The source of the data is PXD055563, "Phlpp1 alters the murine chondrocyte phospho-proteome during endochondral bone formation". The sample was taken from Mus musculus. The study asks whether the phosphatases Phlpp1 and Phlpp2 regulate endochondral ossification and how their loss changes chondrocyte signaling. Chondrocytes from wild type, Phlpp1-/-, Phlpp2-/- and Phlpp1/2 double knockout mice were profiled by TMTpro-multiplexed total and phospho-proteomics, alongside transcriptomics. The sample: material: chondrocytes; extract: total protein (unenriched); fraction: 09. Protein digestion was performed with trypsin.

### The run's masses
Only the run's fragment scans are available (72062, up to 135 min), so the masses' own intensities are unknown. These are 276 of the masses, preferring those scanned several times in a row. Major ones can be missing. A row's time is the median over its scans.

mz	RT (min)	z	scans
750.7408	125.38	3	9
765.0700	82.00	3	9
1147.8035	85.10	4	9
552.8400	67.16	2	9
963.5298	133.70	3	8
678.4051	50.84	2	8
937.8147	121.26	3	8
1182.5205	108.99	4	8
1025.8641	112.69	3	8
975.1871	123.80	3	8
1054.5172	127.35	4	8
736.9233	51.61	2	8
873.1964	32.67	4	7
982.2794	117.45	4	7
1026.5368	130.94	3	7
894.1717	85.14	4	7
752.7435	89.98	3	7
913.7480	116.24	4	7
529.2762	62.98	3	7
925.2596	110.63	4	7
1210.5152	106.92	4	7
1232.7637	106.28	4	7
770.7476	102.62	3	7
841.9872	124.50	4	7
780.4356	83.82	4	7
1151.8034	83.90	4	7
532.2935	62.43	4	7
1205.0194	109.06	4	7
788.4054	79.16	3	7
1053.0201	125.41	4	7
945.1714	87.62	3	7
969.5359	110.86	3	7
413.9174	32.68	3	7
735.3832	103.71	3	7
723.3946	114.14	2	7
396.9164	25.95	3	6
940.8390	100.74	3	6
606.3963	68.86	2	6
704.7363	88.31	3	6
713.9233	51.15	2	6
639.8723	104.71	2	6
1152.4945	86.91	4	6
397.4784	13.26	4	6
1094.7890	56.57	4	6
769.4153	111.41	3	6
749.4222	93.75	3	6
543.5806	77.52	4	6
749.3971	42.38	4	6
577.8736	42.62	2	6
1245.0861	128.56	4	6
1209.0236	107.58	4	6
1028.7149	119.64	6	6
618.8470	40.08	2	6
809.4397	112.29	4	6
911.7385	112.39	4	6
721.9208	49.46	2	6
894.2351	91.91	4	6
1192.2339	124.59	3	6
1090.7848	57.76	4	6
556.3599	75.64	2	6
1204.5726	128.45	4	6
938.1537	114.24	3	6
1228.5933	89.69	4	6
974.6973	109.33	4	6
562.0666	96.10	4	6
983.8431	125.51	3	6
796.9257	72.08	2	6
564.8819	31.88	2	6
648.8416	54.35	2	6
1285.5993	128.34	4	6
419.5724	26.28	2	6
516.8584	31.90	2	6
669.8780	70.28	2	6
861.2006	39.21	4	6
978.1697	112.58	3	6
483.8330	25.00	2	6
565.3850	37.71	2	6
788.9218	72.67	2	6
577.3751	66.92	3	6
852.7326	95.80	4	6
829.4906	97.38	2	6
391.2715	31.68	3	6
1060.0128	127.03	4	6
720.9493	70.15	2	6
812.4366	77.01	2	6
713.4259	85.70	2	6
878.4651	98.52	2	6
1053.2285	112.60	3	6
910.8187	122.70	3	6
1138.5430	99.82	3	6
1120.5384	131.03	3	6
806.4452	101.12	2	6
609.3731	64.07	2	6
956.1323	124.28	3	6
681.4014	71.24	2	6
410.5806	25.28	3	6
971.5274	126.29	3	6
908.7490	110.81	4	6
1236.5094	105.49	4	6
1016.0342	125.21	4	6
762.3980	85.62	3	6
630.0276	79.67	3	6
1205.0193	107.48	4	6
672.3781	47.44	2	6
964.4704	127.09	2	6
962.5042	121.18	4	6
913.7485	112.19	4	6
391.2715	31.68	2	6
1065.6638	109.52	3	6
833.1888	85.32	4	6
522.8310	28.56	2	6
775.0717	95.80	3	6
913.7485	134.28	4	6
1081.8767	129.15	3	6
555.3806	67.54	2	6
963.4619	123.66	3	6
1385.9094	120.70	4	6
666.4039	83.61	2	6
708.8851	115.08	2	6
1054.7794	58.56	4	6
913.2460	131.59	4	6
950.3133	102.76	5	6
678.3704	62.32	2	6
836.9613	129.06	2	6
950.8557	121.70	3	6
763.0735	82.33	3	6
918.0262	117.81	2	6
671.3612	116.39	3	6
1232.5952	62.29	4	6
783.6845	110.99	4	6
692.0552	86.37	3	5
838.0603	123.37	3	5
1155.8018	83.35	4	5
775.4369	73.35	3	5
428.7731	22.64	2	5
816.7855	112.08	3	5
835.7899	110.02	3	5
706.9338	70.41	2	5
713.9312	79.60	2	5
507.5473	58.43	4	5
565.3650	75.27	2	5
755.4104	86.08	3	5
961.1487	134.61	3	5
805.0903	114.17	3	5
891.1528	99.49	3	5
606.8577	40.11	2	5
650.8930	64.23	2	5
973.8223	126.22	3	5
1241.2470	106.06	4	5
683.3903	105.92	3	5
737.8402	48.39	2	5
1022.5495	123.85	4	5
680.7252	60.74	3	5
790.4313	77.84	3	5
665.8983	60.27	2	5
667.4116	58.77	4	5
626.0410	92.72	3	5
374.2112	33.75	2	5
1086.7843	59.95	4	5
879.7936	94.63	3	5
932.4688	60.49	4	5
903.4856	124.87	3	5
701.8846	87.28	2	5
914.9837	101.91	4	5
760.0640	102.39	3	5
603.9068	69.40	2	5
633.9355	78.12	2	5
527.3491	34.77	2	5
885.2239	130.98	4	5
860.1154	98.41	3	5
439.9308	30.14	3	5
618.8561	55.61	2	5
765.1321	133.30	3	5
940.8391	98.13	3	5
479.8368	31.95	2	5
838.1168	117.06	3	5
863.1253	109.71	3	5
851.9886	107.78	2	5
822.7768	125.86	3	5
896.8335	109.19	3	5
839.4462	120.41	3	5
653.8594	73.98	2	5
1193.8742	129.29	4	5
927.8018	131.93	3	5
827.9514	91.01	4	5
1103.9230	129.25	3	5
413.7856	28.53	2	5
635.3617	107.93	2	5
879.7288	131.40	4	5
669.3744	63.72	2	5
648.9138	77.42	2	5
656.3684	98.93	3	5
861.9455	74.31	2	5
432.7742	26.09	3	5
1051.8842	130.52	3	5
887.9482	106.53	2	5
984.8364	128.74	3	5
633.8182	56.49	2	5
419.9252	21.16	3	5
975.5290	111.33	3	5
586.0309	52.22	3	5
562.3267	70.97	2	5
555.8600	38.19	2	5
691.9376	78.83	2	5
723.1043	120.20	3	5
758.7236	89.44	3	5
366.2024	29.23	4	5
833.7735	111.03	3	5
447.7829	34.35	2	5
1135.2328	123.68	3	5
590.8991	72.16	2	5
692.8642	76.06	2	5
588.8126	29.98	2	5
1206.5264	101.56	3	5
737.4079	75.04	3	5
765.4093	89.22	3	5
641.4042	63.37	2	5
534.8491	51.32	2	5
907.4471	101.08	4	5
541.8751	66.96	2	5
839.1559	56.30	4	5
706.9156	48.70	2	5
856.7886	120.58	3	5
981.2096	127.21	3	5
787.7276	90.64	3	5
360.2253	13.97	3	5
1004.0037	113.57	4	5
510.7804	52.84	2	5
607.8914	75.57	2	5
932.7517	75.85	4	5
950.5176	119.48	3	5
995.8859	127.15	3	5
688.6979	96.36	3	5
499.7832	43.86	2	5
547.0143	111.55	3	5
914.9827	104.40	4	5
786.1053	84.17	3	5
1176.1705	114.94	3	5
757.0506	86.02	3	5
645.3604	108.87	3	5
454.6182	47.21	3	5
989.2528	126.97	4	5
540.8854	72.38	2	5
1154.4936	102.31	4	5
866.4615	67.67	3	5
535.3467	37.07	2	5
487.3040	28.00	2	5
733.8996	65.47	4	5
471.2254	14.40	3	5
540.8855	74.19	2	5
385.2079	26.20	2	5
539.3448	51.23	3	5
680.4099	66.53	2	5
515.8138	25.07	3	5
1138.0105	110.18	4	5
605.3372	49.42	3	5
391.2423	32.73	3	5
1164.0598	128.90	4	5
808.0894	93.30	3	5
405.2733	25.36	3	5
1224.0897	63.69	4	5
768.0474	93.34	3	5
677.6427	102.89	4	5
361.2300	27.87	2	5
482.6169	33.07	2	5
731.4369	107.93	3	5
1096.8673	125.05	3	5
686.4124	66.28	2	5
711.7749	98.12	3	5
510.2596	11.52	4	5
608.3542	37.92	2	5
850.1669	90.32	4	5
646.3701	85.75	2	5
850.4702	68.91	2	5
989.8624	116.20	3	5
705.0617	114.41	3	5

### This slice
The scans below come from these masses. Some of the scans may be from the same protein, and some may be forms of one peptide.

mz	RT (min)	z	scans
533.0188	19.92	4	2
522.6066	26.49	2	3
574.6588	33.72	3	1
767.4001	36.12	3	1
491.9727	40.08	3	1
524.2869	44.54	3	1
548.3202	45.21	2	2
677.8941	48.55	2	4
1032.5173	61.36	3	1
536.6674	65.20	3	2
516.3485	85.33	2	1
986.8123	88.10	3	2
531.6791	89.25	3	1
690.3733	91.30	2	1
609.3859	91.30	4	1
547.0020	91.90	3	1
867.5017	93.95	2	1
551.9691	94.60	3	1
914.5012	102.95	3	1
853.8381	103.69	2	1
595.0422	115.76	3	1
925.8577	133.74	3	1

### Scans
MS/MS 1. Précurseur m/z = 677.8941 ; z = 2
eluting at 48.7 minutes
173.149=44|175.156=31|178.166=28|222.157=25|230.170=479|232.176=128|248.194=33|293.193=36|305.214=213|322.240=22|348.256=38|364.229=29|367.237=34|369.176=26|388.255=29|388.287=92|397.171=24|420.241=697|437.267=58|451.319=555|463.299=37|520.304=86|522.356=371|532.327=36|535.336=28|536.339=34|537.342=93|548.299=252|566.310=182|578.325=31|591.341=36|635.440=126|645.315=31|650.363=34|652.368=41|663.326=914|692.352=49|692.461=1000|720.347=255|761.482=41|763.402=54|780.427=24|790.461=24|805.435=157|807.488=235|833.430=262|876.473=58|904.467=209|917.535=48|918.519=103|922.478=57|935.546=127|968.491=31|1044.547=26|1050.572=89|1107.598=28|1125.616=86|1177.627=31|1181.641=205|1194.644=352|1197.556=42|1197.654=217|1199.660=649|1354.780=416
Matched peaks: 305.214 -> intact tag | 420.241 -> b1 | 451.319 -> y1 | 520.304 -> a2 | 522.356 -> y2 | 548.299 -> b2 | 635.440 -> y3 | 645.315 -> b3-H2O | 663.326 -> b3 | 692.352 -> a4 | 692.461 -> y4 | 720.347 -> b4 | 790.461 -> y5-NH3 | 805.435 -> a5 | 807.488 -> y5 | 833.430 -> b5 | 876.473 -> a6 | 904.467 -> b6 | 918.519 -> y6-NH3 | 935.546 -> y6 | 1354.780 -> precursor
Top candidate: (tmtpro)-DQN(deam)GLAK(tmtpro), 99%

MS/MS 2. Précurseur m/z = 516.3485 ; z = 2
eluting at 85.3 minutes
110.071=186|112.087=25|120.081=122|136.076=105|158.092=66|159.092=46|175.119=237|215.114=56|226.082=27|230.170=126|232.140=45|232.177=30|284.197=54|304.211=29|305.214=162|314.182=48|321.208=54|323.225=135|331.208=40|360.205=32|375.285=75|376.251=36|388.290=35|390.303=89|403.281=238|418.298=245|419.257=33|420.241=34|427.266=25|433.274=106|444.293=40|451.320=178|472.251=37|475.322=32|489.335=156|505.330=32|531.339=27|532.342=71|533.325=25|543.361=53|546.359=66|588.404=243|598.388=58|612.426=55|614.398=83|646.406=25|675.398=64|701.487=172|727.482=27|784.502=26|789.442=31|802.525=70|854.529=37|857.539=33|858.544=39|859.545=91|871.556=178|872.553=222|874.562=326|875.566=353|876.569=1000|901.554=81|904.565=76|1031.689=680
Matched peaks: 112.087 -> immonium R-NH3 | 158.092 -> y1-NH3 | 175.119 -> y1 | 215.114 -> y2-NH3 | 232.140 -> y2 | 284.197 -> internal AVL | 305.214 -> intact tag | 314.182 -> y3-NH3 | 331.208 -> y3 | 390.303 -> a1 | 418.298 -> b1 | 427.266 -> y4-NH3 | 444.293 -> y4 | 489.335 -> b2 | 543.361 -> y5 | 588.404 -> b3 | 614.398 -> y6 | 701.487 -> b4 | 1031.689 -> precursor
Top candidate: (tmtpro)-LAVLVGR, 99%

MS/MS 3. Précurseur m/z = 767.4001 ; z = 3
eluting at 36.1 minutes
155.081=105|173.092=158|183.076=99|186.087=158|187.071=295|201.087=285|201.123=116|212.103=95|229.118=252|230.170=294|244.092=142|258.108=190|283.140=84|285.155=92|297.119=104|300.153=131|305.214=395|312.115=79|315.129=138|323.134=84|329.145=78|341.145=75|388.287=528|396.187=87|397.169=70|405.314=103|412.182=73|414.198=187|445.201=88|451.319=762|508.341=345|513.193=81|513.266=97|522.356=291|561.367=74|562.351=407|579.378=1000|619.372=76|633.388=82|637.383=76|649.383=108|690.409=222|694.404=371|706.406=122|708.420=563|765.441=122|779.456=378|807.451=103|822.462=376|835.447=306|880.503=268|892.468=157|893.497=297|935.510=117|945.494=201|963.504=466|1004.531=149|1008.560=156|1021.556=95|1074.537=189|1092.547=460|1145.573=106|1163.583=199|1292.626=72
Matched peaks: 155.081 -> internal AT-H2O | 173.092 -> internal AT | 183.076 -> internal AE-H2O | 187.071 -> internal GE | 201.087 -> internal AE | 244.092 -> internal GEG | 258.108 -> internal EGA | 305.214 -> intact tag | 315.129 -> internal GEGA | 329.145 -> internal GAEA | 405.314 -> a1 | 451.319 -> y1 | 522.356 -> y2 | 561.367 -> y3-H2O | 562.351 -> b2 | 579.378 -> y3 | 649.383 -> b3 | 690.409 -> y4-H2O | 706.406 -> b4 | 708.420 -> y4 | 779.456 -> y5 | 807.451 -> a5 | 835.447 -> b5 | 880.503 -> y6 | 892.468 -> b6 | 935.510 -> a7 | 945.494 -> b7-H2O | 963.504 -> b7 | 1008.560 -> y8 | 1074.537 -> b8-H2O | 1092.547 -> b8 | 1145.573 -> b9-H2O | 1163.583 -> b9 | 1292.626 -> b10
Top candidate: K(tmtpro)ESGEGAEAEGATAEGAK(tmtpro), 99%

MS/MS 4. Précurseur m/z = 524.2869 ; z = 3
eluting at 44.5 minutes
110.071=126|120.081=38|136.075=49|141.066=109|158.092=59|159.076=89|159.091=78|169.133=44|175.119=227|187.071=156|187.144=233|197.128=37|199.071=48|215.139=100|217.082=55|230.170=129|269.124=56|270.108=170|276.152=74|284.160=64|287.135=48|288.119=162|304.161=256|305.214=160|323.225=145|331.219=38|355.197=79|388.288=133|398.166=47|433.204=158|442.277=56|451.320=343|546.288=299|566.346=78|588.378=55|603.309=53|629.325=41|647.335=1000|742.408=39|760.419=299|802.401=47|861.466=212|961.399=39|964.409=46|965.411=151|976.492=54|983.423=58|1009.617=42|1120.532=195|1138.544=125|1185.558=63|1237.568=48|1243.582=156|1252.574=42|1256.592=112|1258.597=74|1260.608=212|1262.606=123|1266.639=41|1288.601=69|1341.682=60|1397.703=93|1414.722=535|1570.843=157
Matched peaks: 159.091 -> immonium W | 305.214 -> intact tag | 451.320 -> y1 | 566.346 -> y2 | 802.401 -> b4-NH3 | 1120.532 -> b6 | 1570.843 -> precursor
Top candidate: (tmtpro)-RDENWDK(tmtpro), 85%

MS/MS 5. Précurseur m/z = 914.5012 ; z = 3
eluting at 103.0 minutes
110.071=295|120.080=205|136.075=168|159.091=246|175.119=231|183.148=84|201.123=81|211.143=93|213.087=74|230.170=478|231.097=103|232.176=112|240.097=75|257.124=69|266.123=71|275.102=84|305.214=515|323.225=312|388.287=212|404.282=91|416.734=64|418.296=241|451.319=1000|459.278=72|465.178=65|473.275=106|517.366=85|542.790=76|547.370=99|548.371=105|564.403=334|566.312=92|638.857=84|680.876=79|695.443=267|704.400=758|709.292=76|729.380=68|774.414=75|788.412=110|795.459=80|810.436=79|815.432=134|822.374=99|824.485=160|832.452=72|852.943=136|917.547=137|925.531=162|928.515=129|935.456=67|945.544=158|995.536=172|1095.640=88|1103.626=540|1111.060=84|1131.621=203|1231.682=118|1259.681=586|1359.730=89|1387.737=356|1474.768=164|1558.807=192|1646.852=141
Matched peaks: 159.091 -> immonium W | 213.087 -> internal TE-H2O | 231.097 -> internal TE | 257.124 -> internal QQ | 305.214 -> intact tag | 416.734 -> b4++ | 451.319 -> y1 | 473.275 -> b5++ | 564.403 -> y2 | 566.312 -> b6++ | 695.443 -> y3 | 704.400 -> b3 | 729.380 -> b9-NH3++ | 788.412 -> b10++ | 815.432 -> b4-NH3 | 824.485 -> y4 | 832.452 -> b4 | 917.547 -> a5 | 925.531 -> y5 | 928.515 -> b5-NH3 | 945.544 -> b5 | 1095.640 -> y7 | 1103.626 -> a6 | 1131.621 -> b6 | 1231.682 -> a7 | 1259.681 -> b7 | 1387.737 -> b8 | 1474.768 -> b9 | 1646.852 -> b11
Top candidate: (tmtpro)-RQDQLWQQSTAGLTEMLK(tmtpro), 99%

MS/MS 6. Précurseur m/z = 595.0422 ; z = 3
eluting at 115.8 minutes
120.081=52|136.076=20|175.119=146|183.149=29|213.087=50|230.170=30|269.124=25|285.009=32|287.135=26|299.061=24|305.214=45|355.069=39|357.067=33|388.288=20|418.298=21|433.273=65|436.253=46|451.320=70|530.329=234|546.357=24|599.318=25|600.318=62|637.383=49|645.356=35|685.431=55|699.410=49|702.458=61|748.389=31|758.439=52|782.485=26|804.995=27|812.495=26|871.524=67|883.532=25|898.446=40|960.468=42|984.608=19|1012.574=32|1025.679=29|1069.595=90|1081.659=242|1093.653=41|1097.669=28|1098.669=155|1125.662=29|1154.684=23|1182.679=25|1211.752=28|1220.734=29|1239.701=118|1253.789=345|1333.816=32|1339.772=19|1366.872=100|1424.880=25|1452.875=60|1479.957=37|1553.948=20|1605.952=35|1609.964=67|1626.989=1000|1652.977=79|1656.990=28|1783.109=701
Matched peaks: 175.119 -> y1 | 287.135 -> y2-NH3 | 305.214 -> intact tag | 433.273 -> b1 | 530.329 -> y4 | 546.357 -> b2 | 645.356 -> y5 | 685.431 -> b3-NH3 | 702.458 -> b3 | 758.439 -> y6 | 782.485 -> b4-NH3 | 871.524 -> y7 | 984.608 -> y8 | 1025.679 -> b6 | 1081.659 -> y9 | 1220.734 -> y10-NH3 | 1253.789 -> b8 | 1333.816 -> y11-NH3 | 1366.872 -> b9 | 1479.957 -> b10 | 1783.109 -> precursor
Top candidate: (tmtpro)-QLRPILLDLLER, 99%

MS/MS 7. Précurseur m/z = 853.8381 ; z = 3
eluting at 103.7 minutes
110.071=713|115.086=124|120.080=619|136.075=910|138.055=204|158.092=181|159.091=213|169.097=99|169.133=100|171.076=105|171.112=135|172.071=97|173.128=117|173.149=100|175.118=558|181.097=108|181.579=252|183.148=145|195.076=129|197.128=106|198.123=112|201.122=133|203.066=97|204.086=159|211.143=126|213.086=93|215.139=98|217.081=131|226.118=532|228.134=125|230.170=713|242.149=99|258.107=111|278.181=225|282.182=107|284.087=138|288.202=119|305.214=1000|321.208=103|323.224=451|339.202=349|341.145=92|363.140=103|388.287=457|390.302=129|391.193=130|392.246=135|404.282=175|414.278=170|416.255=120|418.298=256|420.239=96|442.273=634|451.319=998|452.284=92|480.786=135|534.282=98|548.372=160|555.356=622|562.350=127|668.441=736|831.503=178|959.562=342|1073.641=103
Matched peaks: none
Top candidate: unassigned

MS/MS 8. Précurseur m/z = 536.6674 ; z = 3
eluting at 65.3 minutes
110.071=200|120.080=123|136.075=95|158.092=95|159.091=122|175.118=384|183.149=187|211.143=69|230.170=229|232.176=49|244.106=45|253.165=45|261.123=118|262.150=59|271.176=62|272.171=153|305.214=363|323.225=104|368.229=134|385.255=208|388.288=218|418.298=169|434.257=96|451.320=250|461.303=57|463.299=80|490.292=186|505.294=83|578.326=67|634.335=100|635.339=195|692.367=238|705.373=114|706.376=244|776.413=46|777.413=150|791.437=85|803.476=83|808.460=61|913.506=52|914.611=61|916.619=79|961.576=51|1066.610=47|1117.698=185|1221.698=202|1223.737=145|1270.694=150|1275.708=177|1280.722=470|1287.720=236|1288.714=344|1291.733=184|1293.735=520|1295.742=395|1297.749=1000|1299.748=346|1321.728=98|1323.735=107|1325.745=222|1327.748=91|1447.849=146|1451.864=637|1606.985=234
Matched peaks: 158.092 -> y1-NH3 | 159.091 -> immonium W | 175.118 -> y1 | 271.176 -> y2-NH3 | 305.214 -> intact tag | 368.229 -> y3-NH3 | 385.255 -> y3 | 463.299 -> a1 | 578.326 -> b2 | 692.367 -> b3 | 791.437 -> b4 | 916.619 -> y5 | 1117.698 -> y7 | 1223.737 -> b5
Top candidate: (tmtpro)-WSNVK(tmtpro)PIR, 99%

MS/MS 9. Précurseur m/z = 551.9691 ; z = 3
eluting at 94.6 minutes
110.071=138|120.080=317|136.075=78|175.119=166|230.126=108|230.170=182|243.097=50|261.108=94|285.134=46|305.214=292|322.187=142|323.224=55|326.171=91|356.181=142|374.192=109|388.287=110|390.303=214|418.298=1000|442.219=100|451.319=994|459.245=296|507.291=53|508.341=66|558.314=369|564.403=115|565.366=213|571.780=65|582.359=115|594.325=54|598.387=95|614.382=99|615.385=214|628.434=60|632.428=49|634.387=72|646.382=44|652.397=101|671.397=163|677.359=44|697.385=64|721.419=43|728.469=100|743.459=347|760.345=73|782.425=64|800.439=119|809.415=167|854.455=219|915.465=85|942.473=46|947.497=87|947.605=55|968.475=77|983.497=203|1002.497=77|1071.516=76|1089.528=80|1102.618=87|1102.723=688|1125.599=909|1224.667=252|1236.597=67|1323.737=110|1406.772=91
Matched peaks: 110.071 -> immonium H | 120.080 -> immonium F | 175.119 -> y1 | 230.126 -> y3++ | 285.134 -> internal HF | 305.214 -> intact tag | 322.187 -> y2 | 390.303 -> a1 | 418.298 -> b1 | 442.219 -> y3-NH3 | 459.245 -> y3 | 558.314 -> y4 | 565.366 -> b2 | 634.387 -> b3-H2O | 652.397 -> b3 | 671.397 -> y5 | 721.419 -> b4-H2O | 782.425 -> y6-H2O | 800.439 -> y6 | 854.455 -> b5 | 915.465 -> y7 | 983.497 -> b6 | 1002.497 -> y8 | 1071.516 -> y9-H2O | 1089.528 -> y9 | 1236.597 -> y10
Top candidate: (tmtpro)-IFSSDELVHFR, 99%

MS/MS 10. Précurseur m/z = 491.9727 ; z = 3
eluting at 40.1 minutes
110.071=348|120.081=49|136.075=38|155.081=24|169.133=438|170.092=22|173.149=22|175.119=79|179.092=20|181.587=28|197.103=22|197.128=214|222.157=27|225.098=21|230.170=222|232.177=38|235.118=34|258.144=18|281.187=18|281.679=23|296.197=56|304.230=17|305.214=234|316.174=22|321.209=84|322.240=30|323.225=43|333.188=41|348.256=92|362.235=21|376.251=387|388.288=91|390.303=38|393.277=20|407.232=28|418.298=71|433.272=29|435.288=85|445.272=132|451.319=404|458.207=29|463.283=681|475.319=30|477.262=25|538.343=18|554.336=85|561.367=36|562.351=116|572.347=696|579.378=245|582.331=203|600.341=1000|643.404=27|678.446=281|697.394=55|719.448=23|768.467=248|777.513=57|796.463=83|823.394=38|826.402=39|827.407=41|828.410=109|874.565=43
Matched peaks: 110.071 -> immonium H | 169.133 -> internal PV-CO | 197.103 -> internal SH-CO | 197.128 -> internal PV | 225.098 -> internal SH | 235.118 -> internal HP | 281.679 -> y2-NH3++ | 296.197 -> internal PVV | 305.214 -> intact tag | 348.256 -> a1 | 376.251 -> b1 | 435.288 -> a2 | 445.272 -> b2-H2O | 451.319 -> y1 | 463.283 -> b2 | 561.367 -> y2-H2O | 562.351 -> y2-NH3 | 572.347 -> a3 | 579.378 -> y2 | 582.331 -> b3-H2O | 600.341 -> b3 | 678.446 -> y3 | 697.394 -> b4 | 768.467 -> a5 | 777.513 -> y4 | 796.463 -> b5 | 874.565 -> y5
Top candidate: (tmtpro)-ASHPVVQK(tmtpro), 99%

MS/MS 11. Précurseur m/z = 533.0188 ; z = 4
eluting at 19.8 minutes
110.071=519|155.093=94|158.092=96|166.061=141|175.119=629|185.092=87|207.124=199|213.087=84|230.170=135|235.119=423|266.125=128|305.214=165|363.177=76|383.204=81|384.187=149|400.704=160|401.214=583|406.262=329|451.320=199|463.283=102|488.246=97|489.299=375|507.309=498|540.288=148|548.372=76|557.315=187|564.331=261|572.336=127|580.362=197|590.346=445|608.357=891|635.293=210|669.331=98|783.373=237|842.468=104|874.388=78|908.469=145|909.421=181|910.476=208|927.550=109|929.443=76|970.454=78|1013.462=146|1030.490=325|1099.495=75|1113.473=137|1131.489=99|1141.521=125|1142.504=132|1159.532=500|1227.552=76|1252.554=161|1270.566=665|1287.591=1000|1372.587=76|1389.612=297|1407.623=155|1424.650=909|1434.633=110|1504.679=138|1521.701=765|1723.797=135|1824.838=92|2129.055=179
Matched peaks: 110.071 -> immonium H | 158.092 -> y1-NH3 | 175.119 -> y1 | 207.124 -> internal PH-CO | 235.119 -> internal PH | 266.125 -> internal HQ | 305.214 -> intact tag | 363.177 -> internal PHQ | 383.204 -> y3-H2O | 384.187 -> y3-NH3 | 400.704 -> y6++ | 401.214 -> y3 | 406.262 -> b1 | 489.299 -> b2-H2O | 507.309 -> b2 | 540.288 -> y4-NH3 | 557.315 -> y4 | 580.362 -> a3 | 590.346 -> b3-H2O | 608.357 -> b3 | 635.293 -> y10-H2O++ | 669.331 -> y5-NH3 | 783.373 -> y6-NH3 | 842.468 -> b5 | 929.443 -> y7 | 1013.462 -> y8-NH3 | 1030.490 -> y8 | 1141.521 -> y9-H2O | 1142.504 -> y9-NH3 | 1159.532 -> y9 | 1270.566 -> y10-NH3 | 1287.591 -> y10 | 1407.623 -> y11-NH3 | 1424.650 -> y11 | 1504.679 -> y12-NH3 | 1521.701 -> y12 | 1723.797 -> y14 | 2129.055 -> precursor
Top candidate: (tmtpro)-TTTPHQETENERPER, 99%

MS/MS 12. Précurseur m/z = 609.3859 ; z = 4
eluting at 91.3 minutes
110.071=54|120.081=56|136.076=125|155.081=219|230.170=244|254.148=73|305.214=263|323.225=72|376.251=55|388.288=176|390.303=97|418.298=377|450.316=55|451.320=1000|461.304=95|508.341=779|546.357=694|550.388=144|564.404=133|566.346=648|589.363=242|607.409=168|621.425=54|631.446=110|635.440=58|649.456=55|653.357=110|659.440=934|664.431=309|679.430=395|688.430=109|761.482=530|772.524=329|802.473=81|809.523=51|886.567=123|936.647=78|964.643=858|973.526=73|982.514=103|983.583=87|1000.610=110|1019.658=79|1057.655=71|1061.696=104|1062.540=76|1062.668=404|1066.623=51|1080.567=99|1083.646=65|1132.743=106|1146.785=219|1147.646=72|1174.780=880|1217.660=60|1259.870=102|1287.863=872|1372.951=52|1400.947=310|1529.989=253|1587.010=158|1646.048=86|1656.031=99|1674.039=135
Matched peaks: 155.081 -> internal PG | 254.148 -> internal PGV | 305.214 -> intact tag | 390.303 -> a1 | 418.298 -> b1 | 451.320 -> y1 | 508.341 -> y2 | 607.409 -> y3 | 664.431 -> y4 | 761.482 -> y5 | 936.647 -> a3 | 964.643 -> b3 | 1000.610 -> y14-NH3++ | 1061.696 -> b4 | 1146.785 -> a5 | 1174.780 -> b5 | 1259.870 -> a6 | 1287.863 -> b6 | 1372.951 -> a7 | 1400.947 -> b7 | 1529.989 -> b8 | 1587.010 -> b9 | 1646.048 -> a10 | 1656.031 -> b10-H2O | 1674.039 -> b10
Top candidate: (tmtpro)-LNK(tmtpro)PILLEGSPGVGK(tmtpro), 99%

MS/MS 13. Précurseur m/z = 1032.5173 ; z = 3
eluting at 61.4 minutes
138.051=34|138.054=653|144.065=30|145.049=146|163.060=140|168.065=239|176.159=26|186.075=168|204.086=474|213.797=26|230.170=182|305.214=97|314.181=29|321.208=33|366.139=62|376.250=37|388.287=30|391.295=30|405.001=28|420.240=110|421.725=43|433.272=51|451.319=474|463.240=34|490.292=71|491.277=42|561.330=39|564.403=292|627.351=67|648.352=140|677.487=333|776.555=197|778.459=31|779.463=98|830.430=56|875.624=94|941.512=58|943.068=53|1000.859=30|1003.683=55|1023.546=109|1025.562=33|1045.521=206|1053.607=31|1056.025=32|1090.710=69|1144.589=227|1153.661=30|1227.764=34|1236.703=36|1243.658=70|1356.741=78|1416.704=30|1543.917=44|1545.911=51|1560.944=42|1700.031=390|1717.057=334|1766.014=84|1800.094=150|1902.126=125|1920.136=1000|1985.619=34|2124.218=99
Matched peaks: 138.054 -> HexNAc fragment oxonium | 144.065 -> HexNAc fragment oxonium | 168.065 -> HexNAc-2H2O oxonium | 186.075 -> HexNAc-H2O oxonium | 204.086 -> HexNAc oxonium | 305.214 -> intact tag | 314.181 -> b3++ | 366.139 -> HexHexNAc oxonium | 376.250 -> b1 | 421.725 -> b6++ | 451.319 -> y1 | 490.292 -> b2 | 564.403 -> y2 | 627.351 -> b3 | 677.487 -> y3 | 776.555 -> y4 | 875.624 -> y5 | 941.512 -> b7 | 1003.683 -> y7 | 1023.546 -> b8-NH3 | 1090.710 -> y8 | 1153.661 -> b9 | 1227.764 -> y9 | 1717.057 -> Y0 | 1920.136 -> Y1
Top candidate: (tmtpro)-AN(HexNAc2Hex6)HSGAVVLLK(tmtpro), 90%

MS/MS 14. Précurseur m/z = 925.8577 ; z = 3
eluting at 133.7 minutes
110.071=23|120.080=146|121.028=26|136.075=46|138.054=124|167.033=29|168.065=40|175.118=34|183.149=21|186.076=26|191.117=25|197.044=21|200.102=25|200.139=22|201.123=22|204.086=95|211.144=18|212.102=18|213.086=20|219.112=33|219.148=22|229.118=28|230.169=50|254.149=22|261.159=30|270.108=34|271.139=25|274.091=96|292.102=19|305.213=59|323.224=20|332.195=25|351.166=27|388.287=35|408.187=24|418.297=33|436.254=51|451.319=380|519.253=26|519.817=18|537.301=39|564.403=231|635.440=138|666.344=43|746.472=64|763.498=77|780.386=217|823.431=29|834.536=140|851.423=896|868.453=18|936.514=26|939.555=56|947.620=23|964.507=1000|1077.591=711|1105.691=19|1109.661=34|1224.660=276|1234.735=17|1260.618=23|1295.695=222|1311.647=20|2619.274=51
Matched peaks: 120.080 -> immonium F | 191.117 -> internal FA-CO | 200.102 -> internal AQ | 201.123 -> internal VE-CO | 219.112 -> internal FA | 229.118 -> internal VE | 261.159 -> internal LF | 271.139 -> internal AQA | 305.213 -> intact tag | 332.195 -> internal LFA | 436.254 -> b1 | 451.319 -> y1 | 537.301 -> b2 | 564.403 -> y2 | 635.440 -> y3 | 666.344 -> b3 | 746.472 -> y4-NH3 | 763.498 -> y4 | 780.386 -> b4 | 823.431 -> a5 | 834.536 -> y5 | 851.423 -> b5 | 936.514 -> a6 | 947.620 -> y6 | 964.507 -> b6 | 1077.591 -> b7 | 1105.691 -> y8 | 1224.660 -> b8 | 1234.735 -> y9 | 1295.695 -> b9
Top candidate: (tmtpro)-MTENALLFAFVEGTLAQAIK(tmtpro), 99%

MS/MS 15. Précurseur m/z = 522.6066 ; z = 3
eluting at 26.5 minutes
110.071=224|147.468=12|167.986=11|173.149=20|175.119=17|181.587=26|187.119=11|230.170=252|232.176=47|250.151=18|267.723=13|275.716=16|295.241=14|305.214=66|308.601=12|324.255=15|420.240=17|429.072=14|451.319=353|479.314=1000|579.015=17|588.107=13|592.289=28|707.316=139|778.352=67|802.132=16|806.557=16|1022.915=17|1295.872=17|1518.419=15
Matched peaks: 110.071 -> immonium H | 305.214 -> intact tag | 420.240 -> b1 | 451.319 -> y1 | 592.289 -> b3 | 707.316 -> b4 | 778.352 -> b5
Top candidate: (tmtpro)-DGDDAHEAK(tmtpro), 98%

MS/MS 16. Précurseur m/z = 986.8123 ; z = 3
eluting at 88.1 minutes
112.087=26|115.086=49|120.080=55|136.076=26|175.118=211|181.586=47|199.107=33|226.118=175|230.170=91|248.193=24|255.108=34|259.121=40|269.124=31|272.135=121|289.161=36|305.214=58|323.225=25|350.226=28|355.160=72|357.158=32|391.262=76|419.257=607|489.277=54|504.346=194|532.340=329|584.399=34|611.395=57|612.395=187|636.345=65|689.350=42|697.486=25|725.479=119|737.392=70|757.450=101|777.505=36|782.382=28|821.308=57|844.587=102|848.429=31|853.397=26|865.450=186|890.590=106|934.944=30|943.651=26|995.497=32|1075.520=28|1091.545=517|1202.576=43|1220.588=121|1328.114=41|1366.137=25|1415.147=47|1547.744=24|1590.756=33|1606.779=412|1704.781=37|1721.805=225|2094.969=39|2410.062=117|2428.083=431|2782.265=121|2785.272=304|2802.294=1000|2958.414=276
Matched peaks: 112.087 -> immonium R-NH3 | 120.080 -> immonium F | 175.118 -> y1 | 226.118 -> internal PQ | 272.135 -> y2-NH3 | 289.161 -> y2 | 305.214 -> intact tag | 355.160 -> internal PEQ | 357.158 -> internal PQM | 391.262 -> a1 | 419.257 -> b1 | 489.277 -> y4 | 504.346 -> a2 | 532.340 -> b2 | 636.345 -> y5 | 737.392 -> y6 | 757.450 -> b4 | 848.429 -> y7-NH3 | 865.450 -> y7 | 1091.545 -> y9 | 1202.576 -> y10-H2O | 1220.588 -> y10 | 1606.779 -> y13 | 1704.781 -> y14-NH3 | 1721.805 -> y14 | 2410.062 -> y20-NH3 | 2958.414 -> precursor
Top candidate: (tmtpro)-NIPQMSFDDTEREPEQTFSLNR, 99%

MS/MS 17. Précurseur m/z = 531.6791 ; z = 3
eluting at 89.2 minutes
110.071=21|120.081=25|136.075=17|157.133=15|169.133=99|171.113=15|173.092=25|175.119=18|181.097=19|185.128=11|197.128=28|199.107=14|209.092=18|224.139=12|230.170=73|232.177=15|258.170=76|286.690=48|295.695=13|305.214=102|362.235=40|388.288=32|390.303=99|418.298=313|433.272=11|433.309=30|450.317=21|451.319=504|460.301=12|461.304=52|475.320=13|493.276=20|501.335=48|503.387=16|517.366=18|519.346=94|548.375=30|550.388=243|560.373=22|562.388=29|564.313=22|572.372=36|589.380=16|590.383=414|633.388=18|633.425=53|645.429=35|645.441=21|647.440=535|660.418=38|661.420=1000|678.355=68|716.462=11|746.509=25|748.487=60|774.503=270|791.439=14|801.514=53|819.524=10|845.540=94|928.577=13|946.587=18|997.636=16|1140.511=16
Matched peaks: 157.133 -> internal AL-CO | 169.133 -> internal PV-CO | 171.113 -> internal TP-CO | 173.092 -> internal TA | 181.097 -> internal TP-H2O | 185.128 -> internal AL | 197.128 -> internal PV | 199.107 -> internal TP | 305.214 -> intact tag | 390.303 -> a1 | 418.298 -> b1 | 433.309 -> y1-H2O | 451.319 -> y1 | 501.335 -> b2-H2O | 519.346 -> b2 | 550.388 -> y2 | 562.388 -> a3 | 572.372 -> b3-H2O | 590.383 -> b3 | 633.425 -> a4 | 647.440 -> y3 | 661.420 -> b4 | 746.509 -> a5 | 748.487 -> y4 | 774.503 -> b5 | 801.514 -> y5-H2O | 819.524 -> y5 | 845.540 -> b6 | 928.577 -> b7-H2O | 946.587 -> b7
Top candidate: (tmtpro)-LTAALATPVK(tmtpro), 99%

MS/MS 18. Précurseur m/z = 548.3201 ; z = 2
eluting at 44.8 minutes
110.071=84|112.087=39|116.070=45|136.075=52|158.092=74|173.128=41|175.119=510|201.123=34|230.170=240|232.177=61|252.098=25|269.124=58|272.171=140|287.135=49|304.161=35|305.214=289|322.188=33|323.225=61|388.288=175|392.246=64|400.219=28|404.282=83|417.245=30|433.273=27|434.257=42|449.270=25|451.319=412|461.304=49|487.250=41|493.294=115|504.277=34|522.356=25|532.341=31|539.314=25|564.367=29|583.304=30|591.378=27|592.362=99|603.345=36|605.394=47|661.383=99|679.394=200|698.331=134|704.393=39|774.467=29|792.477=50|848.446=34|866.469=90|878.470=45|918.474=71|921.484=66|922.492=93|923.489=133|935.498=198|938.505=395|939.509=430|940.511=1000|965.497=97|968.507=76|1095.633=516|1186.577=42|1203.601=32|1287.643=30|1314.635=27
Matched peaks: 112.087 -> immonium R-NH3 | 158.092 -> y1-NH3 | 175.119 -> y1 | 287.135 -> y2-NH3 | 304.161 -> y2 | 305.214 -> intact tag | 392.246 -> b1 | 400.219 -> y3-NH3 | 417.245 -> y3 | 487.250 -> y4-NH3 | 493.294 -> b2 | 504.277 -> y4 | 539.314 -> precursor-H2O++ | 564.367 -> a3 | 592.362 -> b3 | 603.345 -> y5 | 661.383 -> b4-H2O | 679.394 -> b4 | 704.393 -> y6 | 774.467 -> b5-H2O | 792.477 -> b5 | 1095.633 -> precursor
Top candidate: (tmtpro)-STVSLER, 99%

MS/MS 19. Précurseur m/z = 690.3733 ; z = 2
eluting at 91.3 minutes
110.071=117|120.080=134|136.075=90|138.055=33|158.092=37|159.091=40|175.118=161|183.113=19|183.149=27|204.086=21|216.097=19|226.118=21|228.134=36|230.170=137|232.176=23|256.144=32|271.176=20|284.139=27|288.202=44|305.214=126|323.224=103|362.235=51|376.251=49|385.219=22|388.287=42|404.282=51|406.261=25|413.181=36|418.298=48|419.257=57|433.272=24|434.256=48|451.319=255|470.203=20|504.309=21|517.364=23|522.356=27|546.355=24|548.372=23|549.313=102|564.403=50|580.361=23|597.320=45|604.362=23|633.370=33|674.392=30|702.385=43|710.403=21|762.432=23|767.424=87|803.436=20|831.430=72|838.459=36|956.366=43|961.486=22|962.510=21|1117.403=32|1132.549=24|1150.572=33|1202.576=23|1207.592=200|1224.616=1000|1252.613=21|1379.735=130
Matched peaks: 120.080 -> immonium F | 158.092 -> y1-NH3 | 159.091 -> immonium W | 175.118 -> y1 | 271.176 -> y2-NH3 | 288.202 -> y2 | 305.214 -> intact tag | 362.235 -> b1 | 385.219 -> y3-NH3 | 419.257 -> b2 | 549.313 -> y4 | 674.392 -> a4 | 702.385 -> b4 | 803.436 -> a5 | 831.430 -> b5 | 961.486 -> y7 | 1379.735 -> precursor
Top candidate: (tmtpro)-GGPWEFNLR, 99%

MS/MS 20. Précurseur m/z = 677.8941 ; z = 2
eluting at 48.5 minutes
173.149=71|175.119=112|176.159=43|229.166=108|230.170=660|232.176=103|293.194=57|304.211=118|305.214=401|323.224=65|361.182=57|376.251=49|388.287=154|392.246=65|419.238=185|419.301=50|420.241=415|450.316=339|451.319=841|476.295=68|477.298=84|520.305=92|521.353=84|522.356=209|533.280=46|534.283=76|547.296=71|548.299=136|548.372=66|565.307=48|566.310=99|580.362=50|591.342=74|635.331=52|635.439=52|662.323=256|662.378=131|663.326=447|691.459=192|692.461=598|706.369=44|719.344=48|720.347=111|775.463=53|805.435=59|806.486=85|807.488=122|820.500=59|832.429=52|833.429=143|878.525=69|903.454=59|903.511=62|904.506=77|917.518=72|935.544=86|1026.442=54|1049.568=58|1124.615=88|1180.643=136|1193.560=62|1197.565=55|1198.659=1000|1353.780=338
The same precursor as scan 1 and at about the same time. The peaks in common include that scan's b4, b5, y1, y2, y3, y4, y5 and y6.
Matched peaks: 305.214 -> intact tag | 392.246 -> a1 | 420.241 -> b1 | 451.319 -> y1 | 520.305 -> a2 | 522.356 -> y2 | 548.299 -> b2 | 635.331 -> a3 | 635.439 -> y3 | 663.326 -> b3 | 692.461 -> y4 | 720.347 -> b4 | 805.435 -> a5 | 807.488 -> y5 | 833.429 -> b5 | 935.544 -> y6
Top candidate: (tmtpro)-DQN(deam)GLAK(tmtpro), 99%

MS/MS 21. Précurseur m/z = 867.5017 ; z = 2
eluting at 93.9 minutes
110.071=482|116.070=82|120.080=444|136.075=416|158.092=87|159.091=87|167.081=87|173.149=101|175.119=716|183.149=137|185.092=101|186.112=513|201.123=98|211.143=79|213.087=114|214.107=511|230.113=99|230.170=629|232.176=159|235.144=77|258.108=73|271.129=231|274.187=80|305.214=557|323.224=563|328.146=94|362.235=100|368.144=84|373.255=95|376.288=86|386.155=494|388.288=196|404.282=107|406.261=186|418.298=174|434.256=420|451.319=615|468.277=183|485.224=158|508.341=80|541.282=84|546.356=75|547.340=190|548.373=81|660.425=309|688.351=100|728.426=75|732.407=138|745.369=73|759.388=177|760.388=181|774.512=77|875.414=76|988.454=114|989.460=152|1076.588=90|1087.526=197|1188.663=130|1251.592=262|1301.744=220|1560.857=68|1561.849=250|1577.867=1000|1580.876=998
Matched peaks: 158.092 -> y1-NH3 | 175.119 -> y1 | 274.187 -> y2 | 305.214 -> intact tag | 373.255 -> y3 | 406.261 -> a1 | 434.256 -> b1 | 547.340 -> b2 | 660.425 -> b3
Top candidate: (tmtpro)-ELLITETQEVVR, 90%

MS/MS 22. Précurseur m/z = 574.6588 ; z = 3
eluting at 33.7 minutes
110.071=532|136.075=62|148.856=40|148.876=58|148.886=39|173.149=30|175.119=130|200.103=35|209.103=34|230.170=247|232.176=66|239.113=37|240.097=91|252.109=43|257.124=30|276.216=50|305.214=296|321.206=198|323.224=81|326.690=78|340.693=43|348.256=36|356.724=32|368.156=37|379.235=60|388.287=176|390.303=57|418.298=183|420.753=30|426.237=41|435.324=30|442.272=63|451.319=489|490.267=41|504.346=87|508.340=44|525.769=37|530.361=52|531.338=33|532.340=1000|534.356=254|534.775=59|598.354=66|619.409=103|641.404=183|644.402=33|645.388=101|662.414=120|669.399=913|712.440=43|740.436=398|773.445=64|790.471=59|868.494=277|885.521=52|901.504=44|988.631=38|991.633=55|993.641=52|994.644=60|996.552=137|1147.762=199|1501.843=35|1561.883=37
Matched peaks: 110.071 -> immonium H | 200.103 -> internal AQ | 209.103 -> internal HA | 252.109 -> internal NH | 257.124 -> internal QQ | 305.214 -> intact tag | 326.690 -> b3-NH3++ | 390.303 -> a1 | 418.298 -> b1 | 426.237 -> b5-NH3++ | 451.319 -> y1 | 490.267 -> b6-NH3++ | 504.346 -> a2 | 532.340 -> b2 | 534.356 -> y2-CH4SO | 598.354 -> y2 | 641.404 -> a3 | 662.414 -> y3-CH4SO | 669.399 -> b3 | 712.440 -> a4 | 740.436 -> b4 | 790.471 -> y4-CH4SO | 868.494 -> b5 | 996.552 -> b6
Top candidate: (tmtpro)-LNHAQQQM(ox)K(tmtpro), 99%

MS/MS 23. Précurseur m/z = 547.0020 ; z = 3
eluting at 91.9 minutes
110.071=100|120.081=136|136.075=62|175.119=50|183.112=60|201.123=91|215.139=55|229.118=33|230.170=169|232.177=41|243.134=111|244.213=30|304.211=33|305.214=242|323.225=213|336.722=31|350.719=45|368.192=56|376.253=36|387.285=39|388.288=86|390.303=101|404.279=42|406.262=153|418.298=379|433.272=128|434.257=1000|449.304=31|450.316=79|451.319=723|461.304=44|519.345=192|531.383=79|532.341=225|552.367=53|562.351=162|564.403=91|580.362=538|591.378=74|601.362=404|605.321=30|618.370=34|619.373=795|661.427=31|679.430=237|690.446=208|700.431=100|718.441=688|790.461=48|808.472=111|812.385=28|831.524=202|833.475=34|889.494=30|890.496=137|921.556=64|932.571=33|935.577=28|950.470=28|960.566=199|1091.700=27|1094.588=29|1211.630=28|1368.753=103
Matched peaks: 201.123 -> internal EV-CO | 215.139 -> internal LE-CO | 229.118 -> internal EV | 243.134 -> internal LE | 305.214 -> intact tag | 390.303 -> a1 | 418.298 -> b1 | 451.319 -> y1 | 532.341 -> b2 | 562.351 -> y2-H2O | 580.362 -> y2 | 591.378 -> a3 | 601.362 -> b3-H2O | 619.373 -> b3 | 679.430 -> y3 | 690.446 -> a4 | 700.431 -> b4-H2O | 718.441 -> b4 | 790.461 -> y4-H2O | 808.472 -> y4 | 831.524 -> b5 | 921.556 -> y5 | 932.571 -> a6 | 960.566 -> b6
Top candidate: (tmtpro)-LNSVLEVEK(tmtpro), 99%

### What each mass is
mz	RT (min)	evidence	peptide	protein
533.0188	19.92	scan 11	(tmtpro)-TTTPHQETENERPER	Mdn1
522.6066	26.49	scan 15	(tmtpro)-DGDDAHEAK(tmtpro)	Itga6
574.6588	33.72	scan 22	(tmtpro)-LNHAQQQM(ox)K(tmtpro)	Mdn1
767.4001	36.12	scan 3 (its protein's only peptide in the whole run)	K(tmtpro)ESGEGAEAEGATAEGAK(tmtpro)	Marcks (rests on one peptide)
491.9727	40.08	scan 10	(tmtpro)-ASHPVVQK(tmtpro)	Mdn1
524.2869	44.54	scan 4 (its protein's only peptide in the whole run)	(tmtpro)-RDENWDK(tmtpro)	Syap1 (rests on one peptide)
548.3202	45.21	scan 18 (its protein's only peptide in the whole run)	(tmtpro)-STVSLER	Ptgfrn (rests on one peptide)
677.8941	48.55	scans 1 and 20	(tmtpro)-DQN(deam)GLAK(tmtpro)	Hnrnpa0
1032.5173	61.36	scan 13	(tmtpro)-AN(HexNAc2Hex6)HSGAVVLLK(tmtpro)	Itga6
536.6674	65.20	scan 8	(tmtpro)-WSNVK(tmtpro)PIR	Itga6
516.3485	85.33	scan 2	(tmtpro)-LAVLVGR	Mdn1
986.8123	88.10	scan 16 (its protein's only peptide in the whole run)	(tmtpro)-NIPQMSFDDTEREPEQTFSLNR	Pithd1 (rests on one peptide)
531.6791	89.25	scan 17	(tmtpro)-LTAALATPVK(tmtpro)	Mdn1
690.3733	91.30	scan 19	(tmtpro)-GGPWEFNLR	Mdn1
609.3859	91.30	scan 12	(tmtpro)-LNK(tmtpro)PILLEGSPGVGK(tmtpro)	Mdn1
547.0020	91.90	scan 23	(tmtpro)-LNSVLEVEK(tmtpro)	Mdn1
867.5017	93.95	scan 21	(tmtpro)-ELLITETQEVVR	Mdn1
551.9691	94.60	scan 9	(tmtpro)-IFSSDELVHFR	Mdn1
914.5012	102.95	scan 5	(tmtpro)-RQDQLWQQSTAGLTEMLK(tmtpro)	Mdn1
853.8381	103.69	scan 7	unknown	-
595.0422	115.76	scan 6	(tmtpro)-QLRPILLDLLER	Mdn1
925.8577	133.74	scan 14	(tmtpro)-MTENALLFAFVEGTLAQAIK(tmtpro)	Mdn1

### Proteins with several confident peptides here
- Scans 2, 5, 6, 9, 10, 11, 12, 14, 17, 19, 21, 22 and 23: 13 peptides of Midasin (Mdn1, A2ANY6). These scans cover residues 64-75, 209-219, 796-824, 997-1004, 1169-1180, 1368-1374, 1476-1484, 1740-1754, 1936-1944, 4197-4206, 4365-4382 and 5235-5249 of its 5589 residues.
- Scans 8, 13 and 15: 3 peptides of Integrin alpha-6 (Itga6, Q61739). These scans cover residues 283-293, 361-368 and 691-699 of its 1091 residues.